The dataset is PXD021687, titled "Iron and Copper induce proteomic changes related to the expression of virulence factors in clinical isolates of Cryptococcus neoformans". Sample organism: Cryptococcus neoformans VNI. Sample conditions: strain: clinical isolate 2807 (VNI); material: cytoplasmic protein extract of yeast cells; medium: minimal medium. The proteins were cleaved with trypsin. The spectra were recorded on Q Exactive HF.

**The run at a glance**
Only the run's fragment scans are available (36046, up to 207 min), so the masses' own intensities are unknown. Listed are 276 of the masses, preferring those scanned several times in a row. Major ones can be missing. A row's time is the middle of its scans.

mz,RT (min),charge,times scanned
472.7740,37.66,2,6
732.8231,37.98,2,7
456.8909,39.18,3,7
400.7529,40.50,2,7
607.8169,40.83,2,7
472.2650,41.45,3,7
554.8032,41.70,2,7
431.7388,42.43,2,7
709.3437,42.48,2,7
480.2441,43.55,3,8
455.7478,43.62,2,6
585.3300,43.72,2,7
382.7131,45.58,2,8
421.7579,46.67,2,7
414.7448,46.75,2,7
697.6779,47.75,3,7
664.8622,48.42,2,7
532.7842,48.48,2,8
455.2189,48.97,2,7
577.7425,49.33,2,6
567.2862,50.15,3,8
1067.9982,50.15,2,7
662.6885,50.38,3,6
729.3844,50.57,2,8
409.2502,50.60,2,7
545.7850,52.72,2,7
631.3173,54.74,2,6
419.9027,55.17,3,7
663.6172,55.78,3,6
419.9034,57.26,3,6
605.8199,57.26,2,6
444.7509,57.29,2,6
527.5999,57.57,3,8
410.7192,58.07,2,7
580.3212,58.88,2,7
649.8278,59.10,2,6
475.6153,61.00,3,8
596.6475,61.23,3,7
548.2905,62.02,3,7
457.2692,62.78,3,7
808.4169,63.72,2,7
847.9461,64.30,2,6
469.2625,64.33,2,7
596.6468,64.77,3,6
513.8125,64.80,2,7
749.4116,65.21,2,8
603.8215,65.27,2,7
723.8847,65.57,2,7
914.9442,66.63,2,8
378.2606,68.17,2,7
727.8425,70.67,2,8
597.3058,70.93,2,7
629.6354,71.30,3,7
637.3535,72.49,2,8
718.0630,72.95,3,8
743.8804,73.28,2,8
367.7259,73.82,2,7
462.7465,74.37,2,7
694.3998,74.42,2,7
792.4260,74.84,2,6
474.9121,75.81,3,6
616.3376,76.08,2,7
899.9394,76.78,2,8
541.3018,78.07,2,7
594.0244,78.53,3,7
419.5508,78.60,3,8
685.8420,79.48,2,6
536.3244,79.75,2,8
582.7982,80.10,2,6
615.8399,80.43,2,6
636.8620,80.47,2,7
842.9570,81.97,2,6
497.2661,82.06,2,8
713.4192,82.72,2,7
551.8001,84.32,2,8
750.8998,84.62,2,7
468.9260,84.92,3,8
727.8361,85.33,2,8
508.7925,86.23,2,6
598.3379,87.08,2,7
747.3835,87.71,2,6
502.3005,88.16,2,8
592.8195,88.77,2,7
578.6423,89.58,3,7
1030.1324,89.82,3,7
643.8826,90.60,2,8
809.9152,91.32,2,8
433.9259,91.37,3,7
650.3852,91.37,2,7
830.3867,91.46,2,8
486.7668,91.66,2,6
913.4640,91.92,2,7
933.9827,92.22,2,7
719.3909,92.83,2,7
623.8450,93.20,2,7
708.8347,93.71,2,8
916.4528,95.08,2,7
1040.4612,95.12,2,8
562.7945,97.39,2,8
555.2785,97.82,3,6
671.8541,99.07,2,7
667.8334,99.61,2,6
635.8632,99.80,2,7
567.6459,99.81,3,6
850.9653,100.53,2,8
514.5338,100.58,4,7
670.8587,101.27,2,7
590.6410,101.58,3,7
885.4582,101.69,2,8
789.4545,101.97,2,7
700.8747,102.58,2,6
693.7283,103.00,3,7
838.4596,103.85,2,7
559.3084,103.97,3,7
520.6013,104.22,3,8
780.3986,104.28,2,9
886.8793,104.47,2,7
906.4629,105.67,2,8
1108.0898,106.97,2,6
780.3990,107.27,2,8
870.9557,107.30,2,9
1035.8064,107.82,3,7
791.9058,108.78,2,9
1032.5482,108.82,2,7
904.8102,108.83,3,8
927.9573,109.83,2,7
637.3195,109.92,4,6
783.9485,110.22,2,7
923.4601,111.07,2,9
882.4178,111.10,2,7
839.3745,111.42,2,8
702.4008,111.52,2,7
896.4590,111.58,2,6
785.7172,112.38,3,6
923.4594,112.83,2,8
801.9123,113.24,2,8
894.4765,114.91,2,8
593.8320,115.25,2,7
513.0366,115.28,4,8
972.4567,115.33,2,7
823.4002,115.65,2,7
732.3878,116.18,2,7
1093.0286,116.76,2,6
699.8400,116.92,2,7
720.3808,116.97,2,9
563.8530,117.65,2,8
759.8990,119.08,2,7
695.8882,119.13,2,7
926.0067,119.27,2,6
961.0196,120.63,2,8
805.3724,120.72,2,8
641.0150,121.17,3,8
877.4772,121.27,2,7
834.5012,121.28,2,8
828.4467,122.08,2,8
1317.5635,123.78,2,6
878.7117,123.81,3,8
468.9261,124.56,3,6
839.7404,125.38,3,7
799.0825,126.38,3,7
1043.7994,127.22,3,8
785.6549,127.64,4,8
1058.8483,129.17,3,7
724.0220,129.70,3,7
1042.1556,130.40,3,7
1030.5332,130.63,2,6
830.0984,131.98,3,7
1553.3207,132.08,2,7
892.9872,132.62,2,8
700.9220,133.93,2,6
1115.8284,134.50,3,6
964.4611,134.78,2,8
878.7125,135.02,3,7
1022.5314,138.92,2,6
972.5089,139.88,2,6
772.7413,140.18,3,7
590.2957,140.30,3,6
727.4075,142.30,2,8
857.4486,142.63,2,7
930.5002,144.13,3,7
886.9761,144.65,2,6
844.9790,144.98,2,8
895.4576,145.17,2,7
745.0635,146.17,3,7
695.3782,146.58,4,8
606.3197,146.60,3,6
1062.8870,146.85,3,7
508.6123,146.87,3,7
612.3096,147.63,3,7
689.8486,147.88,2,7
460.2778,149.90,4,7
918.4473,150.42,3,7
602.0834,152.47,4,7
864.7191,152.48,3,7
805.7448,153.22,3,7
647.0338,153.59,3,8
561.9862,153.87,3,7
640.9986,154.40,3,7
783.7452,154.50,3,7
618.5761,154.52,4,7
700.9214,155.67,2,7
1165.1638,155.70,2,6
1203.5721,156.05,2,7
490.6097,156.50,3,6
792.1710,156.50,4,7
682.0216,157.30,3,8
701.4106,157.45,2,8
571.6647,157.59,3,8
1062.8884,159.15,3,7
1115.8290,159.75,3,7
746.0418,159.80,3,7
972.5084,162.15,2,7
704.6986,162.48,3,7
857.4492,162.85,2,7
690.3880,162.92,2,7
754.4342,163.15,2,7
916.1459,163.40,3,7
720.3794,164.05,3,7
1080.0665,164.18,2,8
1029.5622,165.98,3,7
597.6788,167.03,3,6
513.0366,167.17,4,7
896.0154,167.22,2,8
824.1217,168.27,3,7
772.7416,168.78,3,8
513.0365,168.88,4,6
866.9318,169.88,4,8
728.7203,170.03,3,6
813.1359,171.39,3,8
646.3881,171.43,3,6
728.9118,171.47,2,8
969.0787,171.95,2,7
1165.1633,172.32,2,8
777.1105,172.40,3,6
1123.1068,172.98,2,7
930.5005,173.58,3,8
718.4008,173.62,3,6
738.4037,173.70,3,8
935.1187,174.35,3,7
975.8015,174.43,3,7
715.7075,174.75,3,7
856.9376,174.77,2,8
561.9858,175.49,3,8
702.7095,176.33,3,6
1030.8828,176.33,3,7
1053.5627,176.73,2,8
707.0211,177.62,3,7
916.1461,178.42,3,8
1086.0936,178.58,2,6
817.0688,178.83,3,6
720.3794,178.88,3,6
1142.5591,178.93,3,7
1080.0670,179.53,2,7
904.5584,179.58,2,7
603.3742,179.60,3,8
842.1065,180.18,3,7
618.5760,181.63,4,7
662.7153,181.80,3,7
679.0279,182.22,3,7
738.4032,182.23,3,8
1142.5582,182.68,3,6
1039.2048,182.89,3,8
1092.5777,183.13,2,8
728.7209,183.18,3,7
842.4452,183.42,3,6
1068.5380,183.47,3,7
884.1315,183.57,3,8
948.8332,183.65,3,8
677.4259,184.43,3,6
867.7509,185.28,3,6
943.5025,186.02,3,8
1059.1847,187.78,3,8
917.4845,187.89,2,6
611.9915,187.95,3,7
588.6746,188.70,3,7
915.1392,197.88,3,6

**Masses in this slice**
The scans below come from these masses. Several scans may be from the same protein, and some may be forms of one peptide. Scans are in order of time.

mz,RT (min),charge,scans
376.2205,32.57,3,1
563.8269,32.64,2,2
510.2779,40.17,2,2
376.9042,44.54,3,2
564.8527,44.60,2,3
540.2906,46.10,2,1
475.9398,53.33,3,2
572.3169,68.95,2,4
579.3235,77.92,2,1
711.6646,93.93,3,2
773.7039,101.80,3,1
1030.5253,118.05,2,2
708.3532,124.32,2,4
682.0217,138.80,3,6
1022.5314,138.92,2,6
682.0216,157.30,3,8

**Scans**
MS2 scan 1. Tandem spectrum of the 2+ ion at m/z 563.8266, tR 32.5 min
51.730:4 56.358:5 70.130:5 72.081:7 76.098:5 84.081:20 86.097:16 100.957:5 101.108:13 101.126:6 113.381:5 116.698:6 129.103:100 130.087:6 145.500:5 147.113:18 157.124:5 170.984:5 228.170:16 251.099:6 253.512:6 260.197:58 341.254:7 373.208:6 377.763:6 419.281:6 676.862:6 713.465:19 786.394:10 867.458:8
Matched peaks:
  147.113 y1+ +K
  260.197 y2+ +I
  786.394 y8+
  228.170 b2+ +KV
  341.254 b3+ +L
  867.458 b9+
  129.103 y1-H2O+
  130.087 y1-NH3+
  101.108 a1+
  72.081 imm(V)
  84.081 imm(K-NH3)
  86.097 imm(L/I)
Assignment: KVLGPEGADIK
Est. probability: 90%
From: Pyruvate kinase (CNAG_01820, J9VX99)

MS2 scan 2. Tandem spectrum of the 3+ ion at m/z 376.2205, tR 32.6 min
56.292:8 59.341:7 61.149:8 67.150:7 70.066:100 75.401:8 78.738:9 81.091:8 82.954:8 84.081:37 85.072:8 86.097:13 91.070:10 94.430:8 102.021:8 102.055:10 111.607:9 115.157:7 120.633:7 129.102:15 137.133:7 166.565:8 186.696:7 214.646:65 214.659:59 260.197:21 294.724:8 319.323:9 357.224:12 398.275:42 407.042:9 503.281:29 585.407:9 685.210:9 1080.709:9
Matched peaks:
  260.197 y2+ +IK
  503.281 y5+ +GAD
  398.275 b4+
  129.102 y1-H2O+
  70.066 imm(P)
  84.081 imm(K-NH3)
  86.097 imm(L/I)
  102.055 imm(E)
Assignment: KVLGPEGADIK
Est. probability: 90%
From: Pyruvate kinase (CNAG_01820, J9VX99)

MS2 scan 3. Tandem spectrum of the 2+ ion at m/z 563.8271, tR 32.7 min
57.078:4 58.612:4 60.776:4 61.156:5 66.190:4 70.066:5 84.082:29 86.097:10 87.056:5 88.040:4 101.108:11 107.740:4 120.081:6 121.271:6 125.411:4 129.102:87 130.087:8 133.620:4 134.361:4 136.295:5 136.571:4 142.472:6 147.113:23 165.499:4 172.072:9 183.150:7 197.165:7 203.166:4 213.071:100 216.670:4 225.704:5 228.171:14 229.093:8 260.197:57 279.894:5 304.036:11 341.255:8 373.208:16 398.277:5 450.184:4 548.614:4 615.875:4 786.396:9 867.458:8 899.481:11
The same precursor as scan 1 and at about the same time. The peaks in common include that scan's b2+, b3+, b9+, y1+, y2+ and y8+.
Matched peaks:
  147.113 y1+ +K
  260.197 y2+ +I
  786.396 y8+
  899.481 y9+ +L
  228.171 b2+ +KV
  341.255 b3+ +L
  398.277 b4+ +G
  867.458 b9+
  129.102 y1-H2O+
  130.087 y1-NH3+
  101.108 a1+
  70.066 imm(P)
  84.082 imm(K-NH3)
  86.097 imm(L/I)
  88.040 imm(D)
Assignment: KVLGPEGADIK
Est. probability: 99%
From: Pyruvate kinase (CNAG_01820, J9VX99)

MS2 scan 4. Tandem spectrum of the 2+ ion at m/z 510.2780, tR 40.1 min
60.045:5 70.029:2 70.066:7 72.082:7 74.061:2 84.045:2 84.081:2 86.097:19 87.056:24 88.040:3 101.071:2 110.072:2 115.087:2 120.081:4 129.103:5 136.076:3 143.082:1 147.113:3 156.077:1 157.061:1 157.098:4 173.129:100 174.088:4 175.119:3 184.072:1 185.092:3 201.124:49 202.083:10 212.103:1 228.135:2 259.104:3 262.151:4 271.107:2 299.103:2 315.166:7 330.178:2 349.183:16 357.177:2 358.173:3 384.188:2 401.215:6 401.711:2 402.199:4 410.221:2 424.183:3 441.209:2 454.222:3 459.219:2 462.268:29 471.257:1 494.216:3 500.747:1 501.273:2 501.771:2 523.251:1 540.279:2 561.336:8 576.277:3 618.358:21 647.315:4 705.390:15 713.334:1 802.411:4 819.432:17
Matched peaks:
  175.119 y1+ +R
  262.151 y2+ +S
  349.183 y3+ +S
  462.268 y4+ +L
  561.336 y5+ +V
  618.358 y6+ +G
  705.390 y7+ +S
  819.432 y8+ +N
  410.221 y8++
  201.124 b2+ +SL
  315.166 b3+ +N
  402.199 b4+ +S
  459.219 b5+ +G
  802.411 y8-NH3+
  401.215 y8-H2O++
  401.711 y8-NH3++
  384.188 b4-H2O+
  441.209 b5-H2O+
  540.279 b6-H2O+
  60.045 a1+
  173.129 a2+
  501.273 prec-H2O++
  129.103 GV-CO internal
  157.098 GV internal
  174.088 NS-CO internal
  184.072 NS-H2O internal
  202.083 NS internal
  228.135 LN internal
  259.104 NSG internal
  358.173 NSGV internal
  72.082 imm(V)
  86.097 imm(L/I)
  87.056 imm(N)
  501.771 prec-H2O++ iso1
Assignment: SLNSGVLSSR
Est. probability: 99%
From: Pyruvate kinase (CNAG_01820, J9VX99)

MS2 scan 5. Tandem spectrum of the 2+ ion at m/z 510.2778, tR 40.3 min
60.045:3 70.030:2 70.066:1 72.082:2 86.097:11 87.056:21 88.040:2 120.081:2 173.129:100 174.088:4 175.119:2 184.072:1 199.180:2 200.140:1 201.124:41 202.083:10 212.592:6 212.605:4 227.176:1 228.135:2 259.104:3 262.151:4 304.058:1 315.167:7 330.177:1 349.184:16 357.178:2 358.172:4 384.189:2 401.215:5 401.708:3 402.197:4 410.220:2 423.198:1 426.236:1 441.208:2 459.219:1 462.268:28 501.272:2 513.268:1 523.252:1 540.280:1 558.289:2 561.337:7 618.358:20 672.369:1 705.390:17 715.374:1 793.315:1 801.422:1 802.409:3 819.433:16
The same precursor as scan 4 and at about the same time. Recurring here: that scan's y2+, y3+, y4+, y5+, y6+, y7+, y8+ and y8++.
Matched peaks:
  175.119 y1+ +R
  262.151 y2+ +S
  349.184 y3+ +S
  462.268 y4+ +L
  561.337 y5+ +V
  618.358 y6+ +G
  705.390 y7+ +S
  819.433 y8+ +N
  410.220 y8++
  201.124 b2+ +SL
  315.167 b3+ +N
  402.197 b4+ +S
  459.219 b5+ +G
  558.289 b6+ +V
  801.422 y8-H2O+
  802.409 y8-NH3+
  401.215 y8-H2O++
  401.708 y8-NH3++
  384.189 b4-H2O+
  441.208 b5-H2O+
  540.280 b6-H2O+
  60.045 a1+
  173.129 a2+
  501.272 prec-H2O++
  174.088 NS-CO internal
  184.072 NS-H2O internal
  200.140 LN-CO internal
  202.083 NS internal
  228.135 LN internal
  259.104 NSG internal
  358.172 NSGV internal
  72.082 imm(V)
  86.097 imm(L/I)
  87.056 imm(N)
Assignment: SLNSGVLSSR
Est. probability: 99%
From: Pyruvate kinase (CNAG_01820, J9VX99)

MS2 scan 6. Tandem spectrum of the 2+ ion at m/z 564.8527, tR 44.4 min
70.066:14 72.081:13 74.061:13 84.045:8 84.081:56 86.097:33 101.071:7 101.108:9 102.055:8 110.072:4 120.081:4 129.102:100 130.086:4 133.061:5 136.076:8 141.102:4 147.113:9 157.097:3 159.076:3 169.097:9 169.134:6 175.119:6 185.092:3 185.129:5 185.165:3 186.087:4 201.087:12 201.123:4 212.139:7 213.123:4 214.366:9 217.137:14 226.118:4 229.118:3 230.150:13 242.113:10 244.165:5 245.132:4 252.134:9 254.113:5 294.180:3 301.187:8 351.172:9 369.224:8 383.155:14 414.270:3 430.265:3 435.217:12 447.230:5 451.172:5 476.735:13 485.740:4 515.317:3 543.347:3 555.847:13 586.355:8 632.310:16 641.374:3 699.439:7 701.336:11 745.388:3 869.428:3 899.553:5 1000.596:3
Matched peaks:
  147.113 y1+ +K
  244.165 y2+ +P
  301.187 y3+ +G
  414.270 y4+ +I
  515.317 y5+ +T
  586.355 y6+ +A
  699.439 y7+ +I
  899.553 y9+ +SI
  1000.596 y10+ +T
  230.150 b2+ +KT
  430.265 b4+ +SI
  543.347 b5+ +I
  129.102 y1-H2O+
  130.086 y1-NH3+
  212.139 b2-H2O+
  213.123 b2-NH3+
  101.108 a1+
  555.847 prec-H2O++
  70.066 imm(P)
  74.061 imm(T)
  84.081 imm(K-NH3)
  86.097 imm(L/I)
Assignment: KTSIIATIGPK
Est. probability: 99%
From: Pyruvate kinase (CNAG_01820, J9VX99)

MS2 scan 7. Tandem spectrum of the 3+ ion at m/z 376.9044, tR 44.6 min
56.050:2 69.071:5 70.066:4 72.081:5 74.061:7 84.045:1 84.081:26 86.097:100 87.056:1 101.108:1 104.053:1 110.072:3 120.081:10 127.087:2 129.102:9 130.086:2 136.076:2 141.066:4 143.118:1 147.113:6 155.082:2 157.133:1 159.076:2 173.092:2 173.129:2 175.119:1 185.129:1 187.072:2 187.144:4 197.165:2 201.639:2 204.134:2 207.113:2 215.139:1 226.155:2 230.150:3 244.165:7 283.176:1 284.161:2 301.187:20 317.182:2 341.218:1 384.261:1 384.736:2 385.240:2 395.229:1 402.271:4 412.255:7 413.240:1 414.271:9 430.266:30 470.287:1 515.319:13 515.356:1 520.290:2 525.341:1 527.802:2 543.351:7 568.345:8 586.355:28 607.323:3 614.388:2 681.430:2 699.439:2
Same neutral mass as scan 6, in a different charge state and at about the same time. The peaks in common include that scan's b5+, y1+, y2+, y3+, y4+, y5+, y6+ and y7+.
Matched peaks:
  147.113 y1+ +K
  74.061 y1++
  244.165 y2+ +P
  301.187 y3+ +G
  414.271 y4+ +I
  515.319 y5+ +T
  586.355 y6+ +A
  699.439 y7+ +I
  230.150 b2+ +KT
  317.182 b3+ +S
  430.266 b4+ +I
  543.351 b5+ +I
  614.388 b6+ +A
  129.102 y1-H2O+
  130.086 y1-NH3+
  226.155 y2-H2O+
  283.176 y3-H2O+
  284.161 y3-NH3+
  568.345 y6-H2O+
  681.430 y7-H2O+
  341.218 y7-H2O++
  412.255 b4-H2O+
  413.240 b4-NH3+
  525.341 b5-H2O+
  101.108 a1+
  402.271 a4+
  515.356 a5+
  127.087 GP-CO internal
  155.082 GP internal
  157.133 IA-CO internal
  173.092 AT internal
  185.129 IA internal
  187.144 TI-CO internal
  215.139 TI internal
  70.066 imm(P)
  84.081 imm(K-NH3)
  86.097 imm(L/I)
Assignment: KTSIIATIGPK
Est. probability: 99%
From: Pyruvate kinase (CNAG_01820, J9VX99)

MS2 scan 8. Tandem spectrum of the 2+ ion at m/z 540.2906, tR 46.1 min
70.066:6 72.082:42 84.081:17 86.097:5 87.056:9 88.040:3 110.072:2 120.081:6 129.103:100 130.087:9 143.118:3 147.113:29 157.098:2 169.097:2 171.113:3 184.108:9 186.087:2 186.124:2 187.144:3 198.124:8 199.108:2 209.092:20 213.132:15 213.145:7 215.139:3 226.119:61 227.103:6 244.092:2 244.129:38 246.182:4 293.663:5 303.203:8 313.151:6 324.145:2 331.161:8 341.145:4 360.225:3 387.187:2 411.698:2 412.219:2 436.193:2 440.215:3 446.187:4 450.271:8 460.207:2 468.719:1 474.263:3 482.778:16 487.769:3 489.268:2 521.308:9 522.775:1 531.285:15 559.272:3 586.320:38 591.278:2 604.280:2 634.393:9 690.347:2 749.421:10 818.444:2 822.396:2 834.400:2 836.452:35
Matched peaks:
  147.113 y1+ +K
  246.182 y2+ +V
  303.203 y3+ +G
  450.271 y4+ +F
  521.308 y5+ +A
  634.393 y6+ +L
  749.421 y7+ +D
  836.452 y8+ +S
  482.778 y9++ +K
  244.129 b2+ +DK
  331.161 b3+ +S
  446.187 b4+ +D
  559.272 b5+ +L
  834.400 b8+ +AFG
  129.103 y1-H2O+
  130.087 y1-NH3+
  818.444 y8-H2O+
  474.263 y9-NH3++
  226.119 b2-H2O+
  227.103 b2-NH3+
  313.151 b3-H2O+
  88.040 a1+
  531.285 prec-H2O++
  157.098 GV internal
  387.187 SDLA internal
  72.082 imm(V)
  84.081 imm(K-NH3)
  86.097 imm(L/I)
  120.081 imm(F)
Assignment: DKSDLAFGVK
Est. probability: 99%
From: Pyruvate kinase (CNAG_01820, J9VX99)

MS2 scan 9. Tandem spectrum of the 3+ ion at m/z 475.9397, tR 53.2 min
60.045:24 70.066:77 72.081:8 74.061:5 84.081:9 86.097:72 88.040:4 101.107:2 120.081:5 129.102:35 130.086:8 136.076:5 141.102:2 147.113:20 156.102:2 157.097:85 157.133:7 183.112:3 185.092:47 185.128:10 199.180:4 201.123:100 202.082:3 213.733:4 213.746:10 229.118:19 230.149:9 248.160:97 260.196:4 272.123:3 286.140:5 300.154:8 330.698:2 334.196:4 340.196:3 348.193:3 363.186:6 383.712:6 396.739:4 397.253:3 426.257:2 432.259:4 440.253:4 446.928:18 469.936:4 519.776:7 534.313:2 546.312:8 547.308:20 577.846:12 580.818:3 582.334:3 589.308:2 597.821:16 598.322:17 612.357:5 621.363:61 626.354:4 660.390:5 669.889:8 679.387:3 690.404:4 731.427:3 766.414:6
Matched peaks:
  147.113 y1+ +K
  74.061 y1++
  248.160 y2+ +T
  363.186 y3+ +D
  547.308 y5+ +AL
  660.390 y6+ +I
  330.698 y6++
  731.427 y7+ +A
  577.846 y11++
  621.363 y12++ +S
  669.889 y13++ +P
  446.928 y13+++
  185.092 b2+ +SP
  272.123 b3+ +S
  348.193 b7++
  766.414 b8+ +A
  383.712 b8++
  440.253 b9++ +I
  129.102 y1-H2O+
  130.086 y1-NH3+
  230.149 y2-H2O+
  612.357 y12-H2O++
  580.818 b12-H2O++
  60.045 a1+
  157.097 a2+
  469.936 prec-H2O+++
  157.133 IA-CO internal
  185.128 IA internal
  201.123 LD-CO internal
  229.118 LD internal
  300.154 ALD internal
  70.066 imm(P)
  84.081 imm(K-NH3)
  86.097 imm(L/I)
  88.040 imm(D)
  101.107 imm(K)
Assignment: SPSGRPIAIALDTK
Est. probability: 98%
From: Pyruvate kinase (CNAG_01820, J9VX99)

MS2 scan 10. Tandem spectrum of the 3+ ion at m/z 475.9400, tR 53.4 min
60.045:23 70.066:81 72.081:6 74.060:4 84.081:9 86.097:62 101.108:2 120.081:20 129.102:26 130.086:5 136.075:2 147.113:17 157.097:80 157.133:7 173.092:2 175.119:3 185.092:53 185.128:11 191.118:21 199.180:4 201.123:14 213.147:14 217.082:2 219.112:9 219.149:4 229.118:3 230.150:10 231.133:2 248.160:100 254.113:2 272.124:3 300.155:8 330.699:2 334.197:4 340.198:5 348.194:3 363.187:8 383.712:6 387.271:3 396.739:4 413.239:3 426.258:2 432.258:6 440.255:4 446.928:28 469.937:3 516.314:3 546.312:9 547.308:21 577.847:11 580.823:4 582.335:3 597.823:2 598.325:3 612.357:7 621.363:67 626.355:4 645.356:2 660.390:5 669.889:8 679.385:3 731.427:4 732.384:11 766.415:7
Same precursor as scan 9 and at about the same time. Shared peaks include scan 9's y5+, y6+, y6++, y7+, y11++, y12++, y13++ and y13+++.
Matched peaks:
  147.113 y1+ +K
  74.060 y1++
  248.160 y2+ +T
  363.187 y3+ +D
  547.308 y5+ +AL
  660.390 y6+ +I
  330.699 y6++
  731.427 y7+ +A
  577.847 y11++
  621.363 y12++ +S
  669.889 y13++ +P
  446.928 y13+++
  185.092 b2+ +SP
  272.124 b3+ +S
  348.194 b7++
  766.415 b8+ +A
  383.712 b8++
  440.255 b9++ +I
  129.102 y1-H2O+
  130.086 y1-NH3+
  230.150 y2-H2O+
  231.133 y2-NH3+
  173.092 y3-H2O++
  612.357 y12-H2O++
  254.113 b3-H2O+
  580.823 b12-H2O++
  60.045 a1+
  157.097 a2+
  469.937 prec-H2O+++
  157.133 IA-CO internal
  185.128 IA internal
  201.123 LD-CO internal
  217.082 DT internal
  229.118 LD internal
  300.155 ALD internal
  413.239 IALD internal
  70.066 imm(P)
  84.081 imm(K-NH3)
  86.097 imm(L/I)
  101.108 imm(K)
Assignment: SPSGRPIAIALDTK
Est. probability: 99%
From: Pyruvate kinase (CNAG_01820, J9VX99)

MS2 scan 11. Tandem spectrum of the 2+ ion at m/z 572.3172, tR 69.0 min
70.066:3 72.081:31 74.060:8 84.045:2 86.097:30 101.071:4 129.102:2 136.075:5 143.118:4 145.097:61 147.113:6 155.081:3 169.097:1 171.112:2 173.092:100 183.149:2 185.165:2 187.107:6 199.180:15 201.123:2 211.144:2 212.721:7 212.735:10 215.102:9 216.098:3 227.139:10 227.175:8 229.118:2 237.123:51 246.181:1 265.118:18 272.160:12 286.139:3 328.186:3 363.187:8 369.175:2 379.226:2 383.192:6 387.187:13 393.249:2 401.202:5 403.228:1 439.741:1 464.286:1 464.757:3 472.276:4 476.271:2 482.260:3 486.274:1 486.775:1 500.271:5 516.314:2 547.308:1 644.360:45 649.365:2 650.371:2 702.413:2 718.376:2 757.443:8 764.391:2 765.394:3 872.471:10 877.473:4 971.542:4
Matched peaks:
  147.113 y1+ +K
  363.187 y3+ +SE
  476.271 y4+ +L
  547.308 y5+ +A
  644.360 y6+ +P
  757.443 y7+ +L
  379.226 y7++
  872.471 y8+ +D
  971.542 y9+ +V
  486.274 y9++
  173.092 b2+ +TA
  272.160 b3+ +V
  387.187 b4+ +D
  500.271 b5+ +L
  129.102 y1-H2O+
  155.081 b2-H2O+
  369.175 b4-H2O+
  482.260 b5-H2O+
  74.060 a1+
  145.097 a2+
  472.276 a5+
  143.118 AV-CO internal
  169.097 PA internal
  171.112 AV internal
  183.149 LP-CO internal
  187.107 VD-CO internal
  201.123 LS internal
  211.144 LP internal
  215.102 VD internal
  229.118 DL internal
  286.139 AVD internal
  328.186 VDL internal
  401.202 ALSE internal
  70.066 imm(P)
  72.081 imm(V)
  84.045 imm(E-H2O)
  86.097 imm(L/I)
  486.775 y9++ iso1
Assignment: TAVDLPALSEK
Est. probability: 99%
From: Pyruvate kinase (CNAG_01820, J9VX99)

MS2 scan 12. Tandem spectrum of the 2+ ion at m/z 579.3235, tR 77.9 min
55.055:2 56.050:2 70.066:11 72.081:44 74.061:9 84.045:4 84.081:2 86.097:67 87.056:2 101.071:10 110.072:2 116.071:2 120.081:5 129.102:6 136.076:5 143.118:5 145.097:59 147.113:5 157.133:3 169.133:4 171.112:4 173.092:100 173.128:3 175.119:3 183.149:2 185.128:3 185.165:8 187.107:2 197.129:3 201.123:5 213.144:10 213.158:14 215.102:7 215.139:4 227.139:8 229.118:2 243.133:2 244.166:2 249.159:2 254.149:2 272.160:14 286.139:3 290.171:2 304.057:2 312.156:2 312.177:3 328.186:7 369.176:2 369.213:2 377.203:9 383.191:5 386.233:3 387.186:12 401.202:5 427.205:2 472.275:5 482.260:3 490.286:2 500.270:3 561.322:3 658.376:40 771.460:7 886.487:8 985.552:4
Against scan 11, this peptide measures about 14.01 Da heavier. The peaks in common include scan 11's b2+, b3+, b4+, b5+ and y1+. Moved by the same mass: that scan's y3+ to 377.203, y4+ to 490.286, y5+ to 561.322, y6+ to 658.376, y7+ to 771.460.
Matched peaks:
  147.113 y1+ +K
  290.171 y2+ +E[Methyl]
  377.203 y3+ +S
  490.286 y4+ +L
  561.322 y5+ +A
  658.376 y6+ +P
  771.460 y7+ +L
  386.233 y7++
  886.487 y8+ +D
  985.552 y9+ +V
  173.092 b2+ +TA
  272.160 b3+ +V
  387.186 b4+ +D
  500.270 b5+ +L
  129.102 y1-H2O+
  472.275 y4-H2O+
  254.149 b3-H2O+
  369.176 b4-H2O+
  482.260 b5-H2O+
  74.061 a1+
  145.097 a2+
  244.166 a3+
  143.118 AV-CO internal
  157.133 AL-CO internal
  171.112 AV internal
  173.128 LS-CO internal
  185.128 AL internal
  187.107 VD-CO internal
  201.123 LS internal
  215.102 VD internal
  229.118 DL internal
  286.139 AVD internal
  328.186 VDL internal
  369.213 PALS internal
  70.066 imm(P)
  72.081 imm(V)
  84.081 imm(K-NH3)
  86.097 imm(L/I)
Assignment: TAVDLPALSE[Methyl]K
Est. probability: 90%
From: Pyruvate kinase (CNAG_01820, J9VX99)

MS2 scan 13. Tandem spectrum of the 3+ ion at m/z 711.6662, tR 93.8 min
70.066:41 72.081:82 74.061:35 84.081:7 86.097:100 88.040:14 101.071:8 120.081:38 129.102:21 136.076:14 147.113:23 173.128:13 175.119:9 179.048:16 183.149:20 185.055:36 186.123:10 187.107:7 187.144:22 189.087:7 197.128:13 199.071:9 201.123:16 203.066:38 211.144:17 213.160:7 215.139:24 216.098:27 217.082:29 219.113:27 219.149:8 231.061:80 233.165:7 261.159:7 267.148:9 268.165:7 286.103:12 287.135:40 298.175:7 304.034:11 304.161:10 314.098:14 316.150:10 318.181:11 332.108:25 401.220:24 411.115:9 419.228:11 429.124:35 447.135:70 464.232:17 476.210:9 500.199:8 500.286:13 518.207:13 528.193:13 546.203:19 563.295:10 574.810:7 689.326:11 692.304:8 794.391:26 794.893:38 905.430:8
Matched peaks:
  147.113 y1+ +K
  74.061 y1++
  464.232 y4+ +TTD
  689.326 y12++
  794.391 y14++ +PI
  231.061 b2+ +DD
  332.108 b3+ +T
  447.135 b4+ +D
  546.203 b5+ +V
  129.102 y1-H2O+
  314.098 b3-H2O+
  429.124 b4-H2O+
  528.193 b5-H2O+
  88.040 a1+
  203.066 a2+
  518.207 a5+
  173.128 IS-CO internal
  183.149 PI-CO internal
  189.087 DT-CO internal
  197.128 VP internal
  199.071 DT-H2O internal
  201.123 IS internal
  211.144 PI internal
  216.098 SAG internal
  217.082 DT internal
  298.175 PIS internal
  316.150 TDV internal
  563.295 PISAGH internal
  70.066 imm(P)
  72.081 imm(V)
  84.081 imm(K-NH3)
  86.097 imm(L/I)
  120.081 imm(F)
  794.893 y14++ iso1
Assignment: DDTDVPISAGHEFWVTTDK
Est. probability: 90%
From: Pyruvate kinase (CNAG_01820, J9VX99)

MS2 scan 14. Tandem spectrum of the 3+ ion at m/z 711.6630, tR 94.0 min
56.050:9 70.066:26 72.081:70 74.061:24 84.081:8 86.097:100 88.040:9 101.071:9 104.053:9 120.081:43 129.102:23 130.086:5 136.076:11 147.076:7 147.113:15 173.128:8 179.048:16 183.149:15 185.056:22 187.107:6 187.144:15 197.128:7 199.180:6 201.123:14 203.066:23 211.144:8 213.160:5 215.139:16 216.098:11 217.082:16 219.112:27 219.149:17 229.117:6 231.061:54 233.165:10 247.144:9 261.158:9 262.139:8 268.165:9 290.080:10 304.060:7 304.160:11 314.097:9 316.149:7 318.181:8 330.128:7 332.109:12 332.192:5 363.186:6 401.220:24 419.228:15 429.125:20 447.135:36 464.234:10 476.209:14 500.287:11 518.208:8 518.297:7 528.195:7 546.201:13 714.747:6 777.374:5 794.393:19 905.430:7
Same precursor as scan 13 and at about the same time. Shared peaks include that scan's b2+, b3+, b4+, b5+, y1+, y1++, y4+ and y14++.
Matched peaks:
  147.113 y1+ +K
  74.061 y1++
  262.139 y2+ +D
  363.186 y3+ +T
  464.234 y4+ +T
  794.393 y14++
  231.061 b2+ +DD
  332.109 b3+ +T
  447.135 b4+ +D
  546.201 b5+ +V
  129.102 y1-H2O+
  130.086 y1-NH3+
  314.097 b3-H2O+
  429.125 b4-H2O+
  528.195 b5-H2O+
  88.040 a1+
  203.066 a2+
  518.208 a5+
  173.128 IS-CO internal
  183.149 PI-CO internal
  197.128 VP internal
  201.123 IS internal
  211.144 PI internal
  216.098 SAG internal
  217.082 DT internal
  316.149 TDV internal
  70.066 imm(P)
  72.081 imm(V)
  84.081 imm(K-NH3)
  86.097 imm(L/I)
  120.081 imm(F)
Assignment: DDTDVPISAGHEFWVTTDK
Est. probability: 90%
From: Pyruvate kinase (CNAG_01820, J9VX99)

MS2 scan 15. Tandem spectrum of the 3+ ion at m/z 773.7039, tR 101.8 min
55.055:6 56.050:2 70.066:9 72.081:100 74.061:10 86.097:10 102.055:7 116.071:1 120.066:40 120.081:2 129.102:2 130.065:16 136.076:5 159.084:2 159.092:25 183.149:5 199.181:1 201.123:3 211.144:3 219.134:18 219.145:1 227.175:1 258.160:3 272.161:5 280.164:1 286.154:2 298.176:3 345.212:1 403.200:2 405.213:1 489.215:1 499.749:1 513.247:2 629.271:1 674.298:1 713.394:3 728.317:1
Matched peaks:
  120.066 y1+ +T
  219.134 y2+ +V
  405.213 y3+ +W
  272.161 b3+ +TGL
  403.200 b4+ +M
  489.215 b9++
  102.055 y1-H2O+
  201.123 y2-H2O+
  74.061 a1+
  183.149 PI-CO internal
  211.144 PI internal
  258.160 WV-CO internal
  280.164 PIS-H2O internal
  286.154 WV internal
  298.176 PIS internal
  70.066 imm(P)
  72.081 imm(V)
  86.097 imm(L/I)
  120.081 imm(F)
  159.092 imm(W)
Assignment: TGLMKDDTDVPISAGHEFWVT
Est. probability: 80%
Other contenders: none of these (confidence 20%)
From: Pyruvate kinase (CNAG_01820, J9VX99), if the peptide is right

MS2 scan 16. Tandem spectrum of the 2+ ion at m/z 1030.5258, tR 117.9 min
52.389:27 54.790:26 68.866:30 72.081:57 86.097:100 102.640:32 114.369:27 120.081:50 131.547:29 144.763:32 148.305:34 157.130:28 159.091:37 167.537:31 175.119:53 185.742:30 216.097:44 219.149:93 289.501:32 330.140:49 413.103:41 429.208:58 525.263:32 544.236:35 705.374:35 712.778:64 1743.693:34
Matched peaks:
  175.119 y1+ +R
  705.374 y6+
  216.097 b2+ +TN
  330.140 b3+ +N
  429.208 b4+ +V
  544.236 b5+ +D
  72.081 imm(V)
  86.097 imm(L/I)
Assignment: TNNVDTLVQLADAGM[Oxidation]NIVR
Est. probability: 90%
From: Pyruvate kinase (CNAG_01820, J9VX99)

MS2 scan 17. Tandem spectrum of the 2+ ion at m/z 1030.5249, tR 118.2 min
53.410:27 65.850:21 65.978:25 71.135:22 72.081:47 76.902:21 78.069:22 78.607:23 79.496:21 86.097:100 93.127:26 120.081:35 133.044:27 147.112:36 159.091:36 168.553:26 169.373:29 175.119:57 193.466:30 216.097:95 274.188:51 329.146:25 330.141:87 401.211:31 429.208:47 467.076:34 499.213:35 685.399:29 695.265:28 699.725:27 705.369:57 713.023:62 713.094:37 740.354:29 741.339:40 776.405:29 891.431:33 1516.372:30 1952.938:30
Same precursor as scan 16 and at about the same time. The peaks in common include that scan's b2+, b3+, b4+, y1+ and y6+.
Matched peaks:
  175.119 y1+ +R
  274.188 y2+ +V
  705.369 y6+
  776.405 y7+ +A
  891.431 y8+ +D
  216.097 b2+ +TN
  330.141 b3+ +N
  429.208 b4+ +V
  740.354 b7-H2O+
  741.339 b7-NH3+
  401.211 a4+
  329.146 NVD internal
  72.081 imm(V)
  86.097 imm(L/I)
Assignment: TNNVDTLVQLADAGM[Oxidation]NIVR
Est. probability: 90%
From: Pyruvate kinase (CNAG_01820, J9VX99)

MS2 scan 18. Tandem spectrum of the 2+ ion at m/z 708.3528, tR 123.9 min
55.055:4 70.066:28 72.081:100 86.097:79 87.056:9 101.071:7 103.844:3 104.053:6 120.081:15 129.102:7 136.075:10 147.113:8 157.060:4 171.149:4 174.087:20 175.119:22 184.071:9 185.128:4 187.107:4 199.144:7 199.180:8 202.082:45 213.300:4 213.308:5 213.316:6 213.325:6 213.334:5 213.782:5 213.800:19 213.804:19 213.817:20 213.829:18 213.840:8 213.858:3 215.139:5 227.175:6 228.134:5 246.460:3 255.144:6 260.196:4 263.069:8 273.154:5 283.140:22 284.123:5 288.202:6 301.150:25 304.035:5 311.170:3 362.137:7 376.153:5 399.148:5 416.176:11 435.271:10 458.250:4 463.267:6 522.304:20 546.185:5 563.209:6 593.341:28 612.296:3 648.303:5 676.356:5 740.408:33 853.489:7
Matched peaks:
  175.119 y1+ +R
  288.202 y2+ +I
  435.271 y3+ +F
  522.304 y4+ +S
  593.341 y5+ +A
  740.408 y6+ +F
  853.489 y7+ +I
  202.082 b2+ +NS
  301.150 b3+ +V
  416.176 b4+ +D
  563.209 b5+ +M[Oxidation]
  184.071 b2-H2O+
  283.140 b3-H2O+
  284.123 b3-NH3+
  399.148 b4-NH3+
  546.185 b5-NH3+
  612.296 b6-CH4SO+
  87.056 a1+
  174.087 a2+
  273.154 a3+
  676.356 prec-CH4SO++
  187.107 SV internal
  263.069 DM[Oxidation] internal
  362.137 VDM[Oxidation] internal
  376.153 DM[Oxidation]I internal
  72.081 imm(V)
  86.097 imm(L/I)
  104.053 imm(M)
  120.081 imm(F)
Assignment: NSVDM[Oxidation]IFASFIR
Est. probability: 99%
From: Pyruvate kinase (CNAG_01820, J9VX99)

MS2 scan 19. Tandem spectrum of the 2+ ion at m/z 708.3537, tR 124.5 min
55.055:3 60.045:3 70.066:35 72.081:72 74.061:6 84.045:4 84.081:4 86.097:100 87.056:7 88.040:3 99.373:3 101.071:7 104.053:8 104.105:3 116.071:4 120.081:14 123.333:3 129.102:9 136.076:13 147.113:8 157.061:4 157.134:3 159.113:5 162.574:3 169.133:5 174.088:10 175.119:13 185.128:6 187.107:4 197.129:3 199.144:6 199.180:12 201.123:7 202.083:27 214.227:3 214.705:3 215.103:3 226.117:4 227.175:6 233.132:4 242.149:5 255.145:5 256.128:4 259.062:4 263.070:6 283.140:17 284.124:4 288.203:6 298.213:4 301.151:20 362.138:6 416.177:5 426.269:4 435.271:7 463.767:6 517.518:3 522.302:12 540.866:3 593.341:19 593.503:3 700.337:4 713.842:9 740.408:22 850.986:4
The same precursor as scan 18. Recurring here: that scan's b3+, b4+, y1+, y2+, y3+, y4+, y5+ and y6+.
Matched peaks:
  175.119 y1+ +R
  288.203 y2+ +I
  435.271 y3+ +F
  522.302 y4+ +S
  593.341 y5+ +A
  740.408 y6+ +F
  202.083 b2+ +NS
  301.151 b3+ +V
  416.177 b4+ +D
  283.140 b3-H2O+
  284.124 b3-NH3+
  87.056 a1+
  174.088 a2+
  159.113 SV-CO internal
  187.107 SV internal
  215.103 VD internal
  263.070 DM[Oxidation] internal
  362.138 VDM[Oxidation] internal
  60.045 imm(S)
  72.081 imm(V)
  86.097 imm(L/I)
  88.040 imm(D)
  104.053 imm(M)
  120.081 imm(F)
Assignment: NSVDM[Oxidation]IFASFIR
Est. probability: 99%
From: Pyruvate kinase (CNAG_01820, J9VX99)

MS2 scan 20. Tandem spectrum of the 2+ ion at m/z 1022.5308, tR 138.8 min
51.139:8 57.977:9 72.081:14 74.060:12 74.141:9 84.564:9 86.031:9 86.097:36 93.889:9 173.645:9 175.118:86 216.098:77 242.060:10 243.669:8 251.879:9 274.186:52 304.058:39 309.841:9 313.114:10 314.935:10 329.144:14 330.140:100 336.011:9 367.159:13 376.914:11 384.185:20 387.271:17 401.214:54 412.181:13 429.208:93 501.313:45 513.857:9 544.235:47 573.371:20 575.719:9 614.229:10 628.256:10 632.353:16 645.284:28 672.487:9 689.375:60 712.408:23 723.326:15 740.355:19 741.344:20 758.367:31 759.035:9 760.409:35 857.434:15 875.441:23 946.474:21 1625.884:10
Against scan 17, the neutral mass is about 15.99 Da lighter. Shared peaks include scan 17's b2+, b3+, b4+, y1+ and y2+. Shifted by that mass: scan 17's y6+ to 689.375, y7+ to 760.409, y8+ to 875.441.
Matched peaks:
  175.118 y1+ +R
  274.186 y2+ +V
  387.271 y3+ +I
  501.313 y4+ +N
  632.353 y5+ +M
  689.375 y6+ +G
  760.409 y7+ +A
  875.441 y8+ +D
  946.474 y9+ +A
  216.098 b2+ +TN
  330.140 b3+ +N
  429.208 b4+ +V
  544.235 b5+ +D
  645.284 b6+ +T
  758.367 b7+ +L
  857.434 b8+ +V
  313.114 b3-NH3+
  412.181 b4-NH3+
  628.256 b6-NH3+
  740.355 b7-H2O+
  741.344 b7-NH3+
  74.060 a1+
  401.214 a4+
  329.144 NVD internal
  72.081 imm(V)
  86.097 imm(L/I)
Assignment: TNNVDTLVQLADAGMNIVR
Est. probability: 99%
From: Pyruvate kinase (CNAG_01820, J9VX99)

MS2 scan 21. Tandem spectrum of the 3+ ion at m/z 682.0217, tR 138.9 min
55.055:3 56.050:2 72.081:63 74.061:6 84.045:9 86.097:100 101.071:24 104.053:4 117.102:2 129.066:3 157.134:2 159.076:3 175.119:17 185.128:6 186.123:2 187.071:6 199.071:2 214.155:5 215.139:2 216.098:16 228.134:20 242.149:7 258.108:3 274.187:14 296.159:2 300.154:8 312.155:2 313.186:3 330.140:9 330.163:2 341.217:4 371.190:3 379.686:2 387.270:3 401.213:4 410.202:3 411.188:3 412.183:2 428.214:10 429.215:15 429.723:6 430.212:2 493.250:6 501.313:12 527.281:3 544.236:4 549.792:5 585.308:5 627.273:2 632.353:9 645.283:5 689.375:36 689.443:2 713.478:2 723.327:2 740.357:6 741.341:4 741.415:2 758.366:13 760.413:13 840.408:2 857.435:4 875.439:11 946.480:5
Same neutral mass as scan 20, at another charge and at about the same time. Recurring here: scan 20's y2+, y3+, y4+, y5+, y6+, y7+, y8+ and y9+.
Matched peaks:
  175.119 y1+ +R
  274.187 y2+ +V
  387.270 y3+ +I
  501.313 y4+ +N
  632.353 y5+ +M
  689.375 y6+ +G
  760.413 y7+ +A
  875.439 y8+ +D
  946.480 y9+ +A
  216.098 b2+ +TN
  330.140 b3+ +N
  544.236 b5+ +VD
  645.283 b6+ +T
  758.366 b7+ +L
  857.435 b8+ +V
  585.308 y11-H2O++
  199.071 b2-NH3+
  412.183 b4-NH3+
  627.273 b6-H2O+
  740.357 b7-H2O+
  741.341 b7-NH3+
  840.408 b8-NH3+
  74.061 a1+
  129.066 AG internal
  157.134 LA-CO internal
  159.076 AD-CO internal
  185.128 LA internal
  187.071 AD internal
  214.155 QL-CO internal
  215.139 TL internal
  228.134 VQ internal
  242.149 QL internal
  258.108 ADA internal
  300.154 LAD internal
  312.155 DTL-H2O internal
  313.186 QLA internal
  330.163 DTL internal
  341.217 LVQ internal
  371.190 LADA internal
  428.214 QLAD internal
  72.081 imm(V)
  84.045 imm(Q-NH3)
  86.097 imm(L/I)
  101.071 imm(Q)
  104.053 imm(M)
Assignment: TNNVDTLVQLADAGMNIVR
Est. probability: 99%
From: Pyruvate kinase (CNAG_01820, J9VX99)

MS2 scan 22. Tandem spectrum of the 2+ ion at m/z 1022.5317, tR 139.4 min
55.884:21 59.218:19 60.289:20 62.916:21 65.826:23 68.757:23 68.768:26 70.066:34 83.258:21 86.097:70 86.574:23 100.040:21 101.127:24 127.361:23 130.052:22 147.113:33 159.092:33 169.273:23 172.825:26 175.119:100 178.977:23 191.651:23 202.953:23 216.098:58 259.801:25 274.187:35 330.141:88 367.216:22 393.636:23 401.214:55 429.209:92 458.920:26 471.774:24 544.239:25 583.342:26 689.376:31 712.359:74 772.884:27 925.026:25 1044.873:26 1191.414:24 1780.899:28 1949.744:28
Same precursor as scan 20. Shared peaks include that scan's b2+, b3+, b4+, b5+, y1+, y2+ and y6+.
Matched peaks:
  175.119 y1+ +R
  274.187 y2+ +V
  689.376 y6+
  216.098 b2+ +TN
  330.141 b3+ +N
  429.209 b4+ +V
  544.239 b5+ +D
  401.214 a4+
  86.097 imm(L/I)
Assignment: TNNVDTLVQLADAGMNIVR
Est. probability: 90%
From: Pyruvate kinase (CNAG_01820, J9VX99)

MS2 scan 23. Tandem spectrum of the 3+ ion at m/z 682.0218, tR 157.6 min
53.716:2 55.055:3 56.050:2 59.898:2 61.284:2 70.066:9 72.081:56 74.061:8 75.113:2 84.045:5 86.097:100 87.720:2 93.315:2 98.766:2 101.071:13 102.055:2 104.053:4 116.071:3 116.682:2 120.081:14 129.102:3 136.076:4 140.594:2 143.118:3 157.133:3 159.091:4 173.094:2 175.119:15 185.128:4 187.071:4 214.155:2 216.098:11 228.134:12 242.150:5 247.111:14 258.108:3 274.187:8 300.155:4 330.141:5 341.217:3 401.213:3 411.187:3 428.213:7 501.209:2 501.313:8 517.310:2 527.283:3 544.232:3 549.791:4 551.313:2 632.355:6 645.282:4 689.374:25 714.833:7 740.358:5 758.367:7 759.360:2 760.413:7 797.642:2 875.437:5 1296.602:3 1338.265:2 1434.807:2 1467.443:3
The same precursor as scan 21, but 19 min later. The peaks in common include that scan's b7+, y1+, y2+, y4+, y5+, y6+, y7+ and y8+.
Matched peaks:
  175.119 y1+ +R
  274.187 y2+ +V
  501.313 y4+ +NI
  632.355 y5+ +M
  689.374 y6+ +G
  760.413 y7+ +A
  875.437 y8+ +D
  216.098 b2+ +TN
  330.141 b3+ +N
  544.232 b5+ +VD
  645.282 b6+ +T
  758.367 b7+ +L
  740.358 b7-H2O+
  74.061 a1+
  157.133 LA-CO internal
  185.128 LA internal
  187.071 AD internal
  214.155 QL-CO internal
  228.134 VQ internal
  242.150 QL internal
  258.108 ADA internal
  300.155 LAD internal
  341.217 LVQ internal
  428.213 QLAD internal
  72.081 imm(V)
  84.045 imm(Q-NH3)
  86.097 imm(L/I)
  101.071 imm(Q)
  104.053 imm(M)
Assignment: TNNVDTLVQLADAGMNIVR
Est. probability: 99%
From: Pyruvate kinase (CNAG_01820, J9VX99)

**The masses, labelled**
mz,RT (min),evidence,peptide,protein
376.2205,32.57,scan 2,KVLGPEGADIK,Pyruvate kinase (J9VX99)
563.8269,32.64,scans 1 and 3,KVLGPEGADIK,Pyruvate kinase (J9VX99)
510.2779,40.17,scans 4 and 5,SLNSGVLSSR,Pyruvate kinase (J9VX99)
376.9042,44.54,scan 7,KTSIIATIGPK,Pyruvate kinase (J9VX99)
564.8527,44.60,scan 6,KTSIIATIGPK,Pyruvate kinase (J9VX99)
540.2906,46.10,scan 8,DKSDLAFGVK,Pyruvate kinase (J9VX99)
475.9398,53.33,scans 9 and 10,SPSGRPIAIALDTK,Pyruvate kinase (J9VX99)
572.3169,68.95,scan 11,TAVDLPALSEK,Pyruvate kinase (J9VX99)
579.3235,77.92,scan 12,TAVDLPALSE[Methyl]K,Pyruvate kinase (J9VX99)
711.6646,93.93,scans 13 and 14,DDTDVPISAGHEFWVTTDK,Pyruvate kinase (J9VX99)
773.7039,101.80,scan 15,TGLMKDDTDVPISAGHEFWVT (uncertain),"Pyruvate kinase (J9VX99), if the peptide is right"
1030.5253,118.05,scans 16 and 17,TNNVDTLVQLADAGM[Oxidation]NIVR,Pyruvate kinase (J9VX99)
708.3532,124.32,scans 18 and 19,NSVDM[Oxidation]IFASFIR,Pyruvate kinase (J9VX99)
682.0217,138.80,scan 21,TNNVDTLVQLADAGMNIVR,Pyruvate kinase (J9VX99)
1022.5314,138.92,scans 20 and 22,TNNVDTLVQLADAGMNIVR,Pyruvate kinase (J9VX99)
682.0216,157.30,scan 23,TNNVDTLVQLADAGMNIVR,Pyruvate kinase (J9VX99)

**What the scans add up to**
- Scans 1, 2, 3, 4, 5, 6, 7, 8, 9, 10, 11, 12, 13, 14, 16, 17, 18, 19, 20, 21, 22 and 23: 9 peptides of Pyruvate kinase (CNAG_01820, J9VX99). These scans cover residues 74-103, 128-141, 152-170, 221-230, 238-270 and 280-290 of its 572 residues. Scan 15 may belong here too.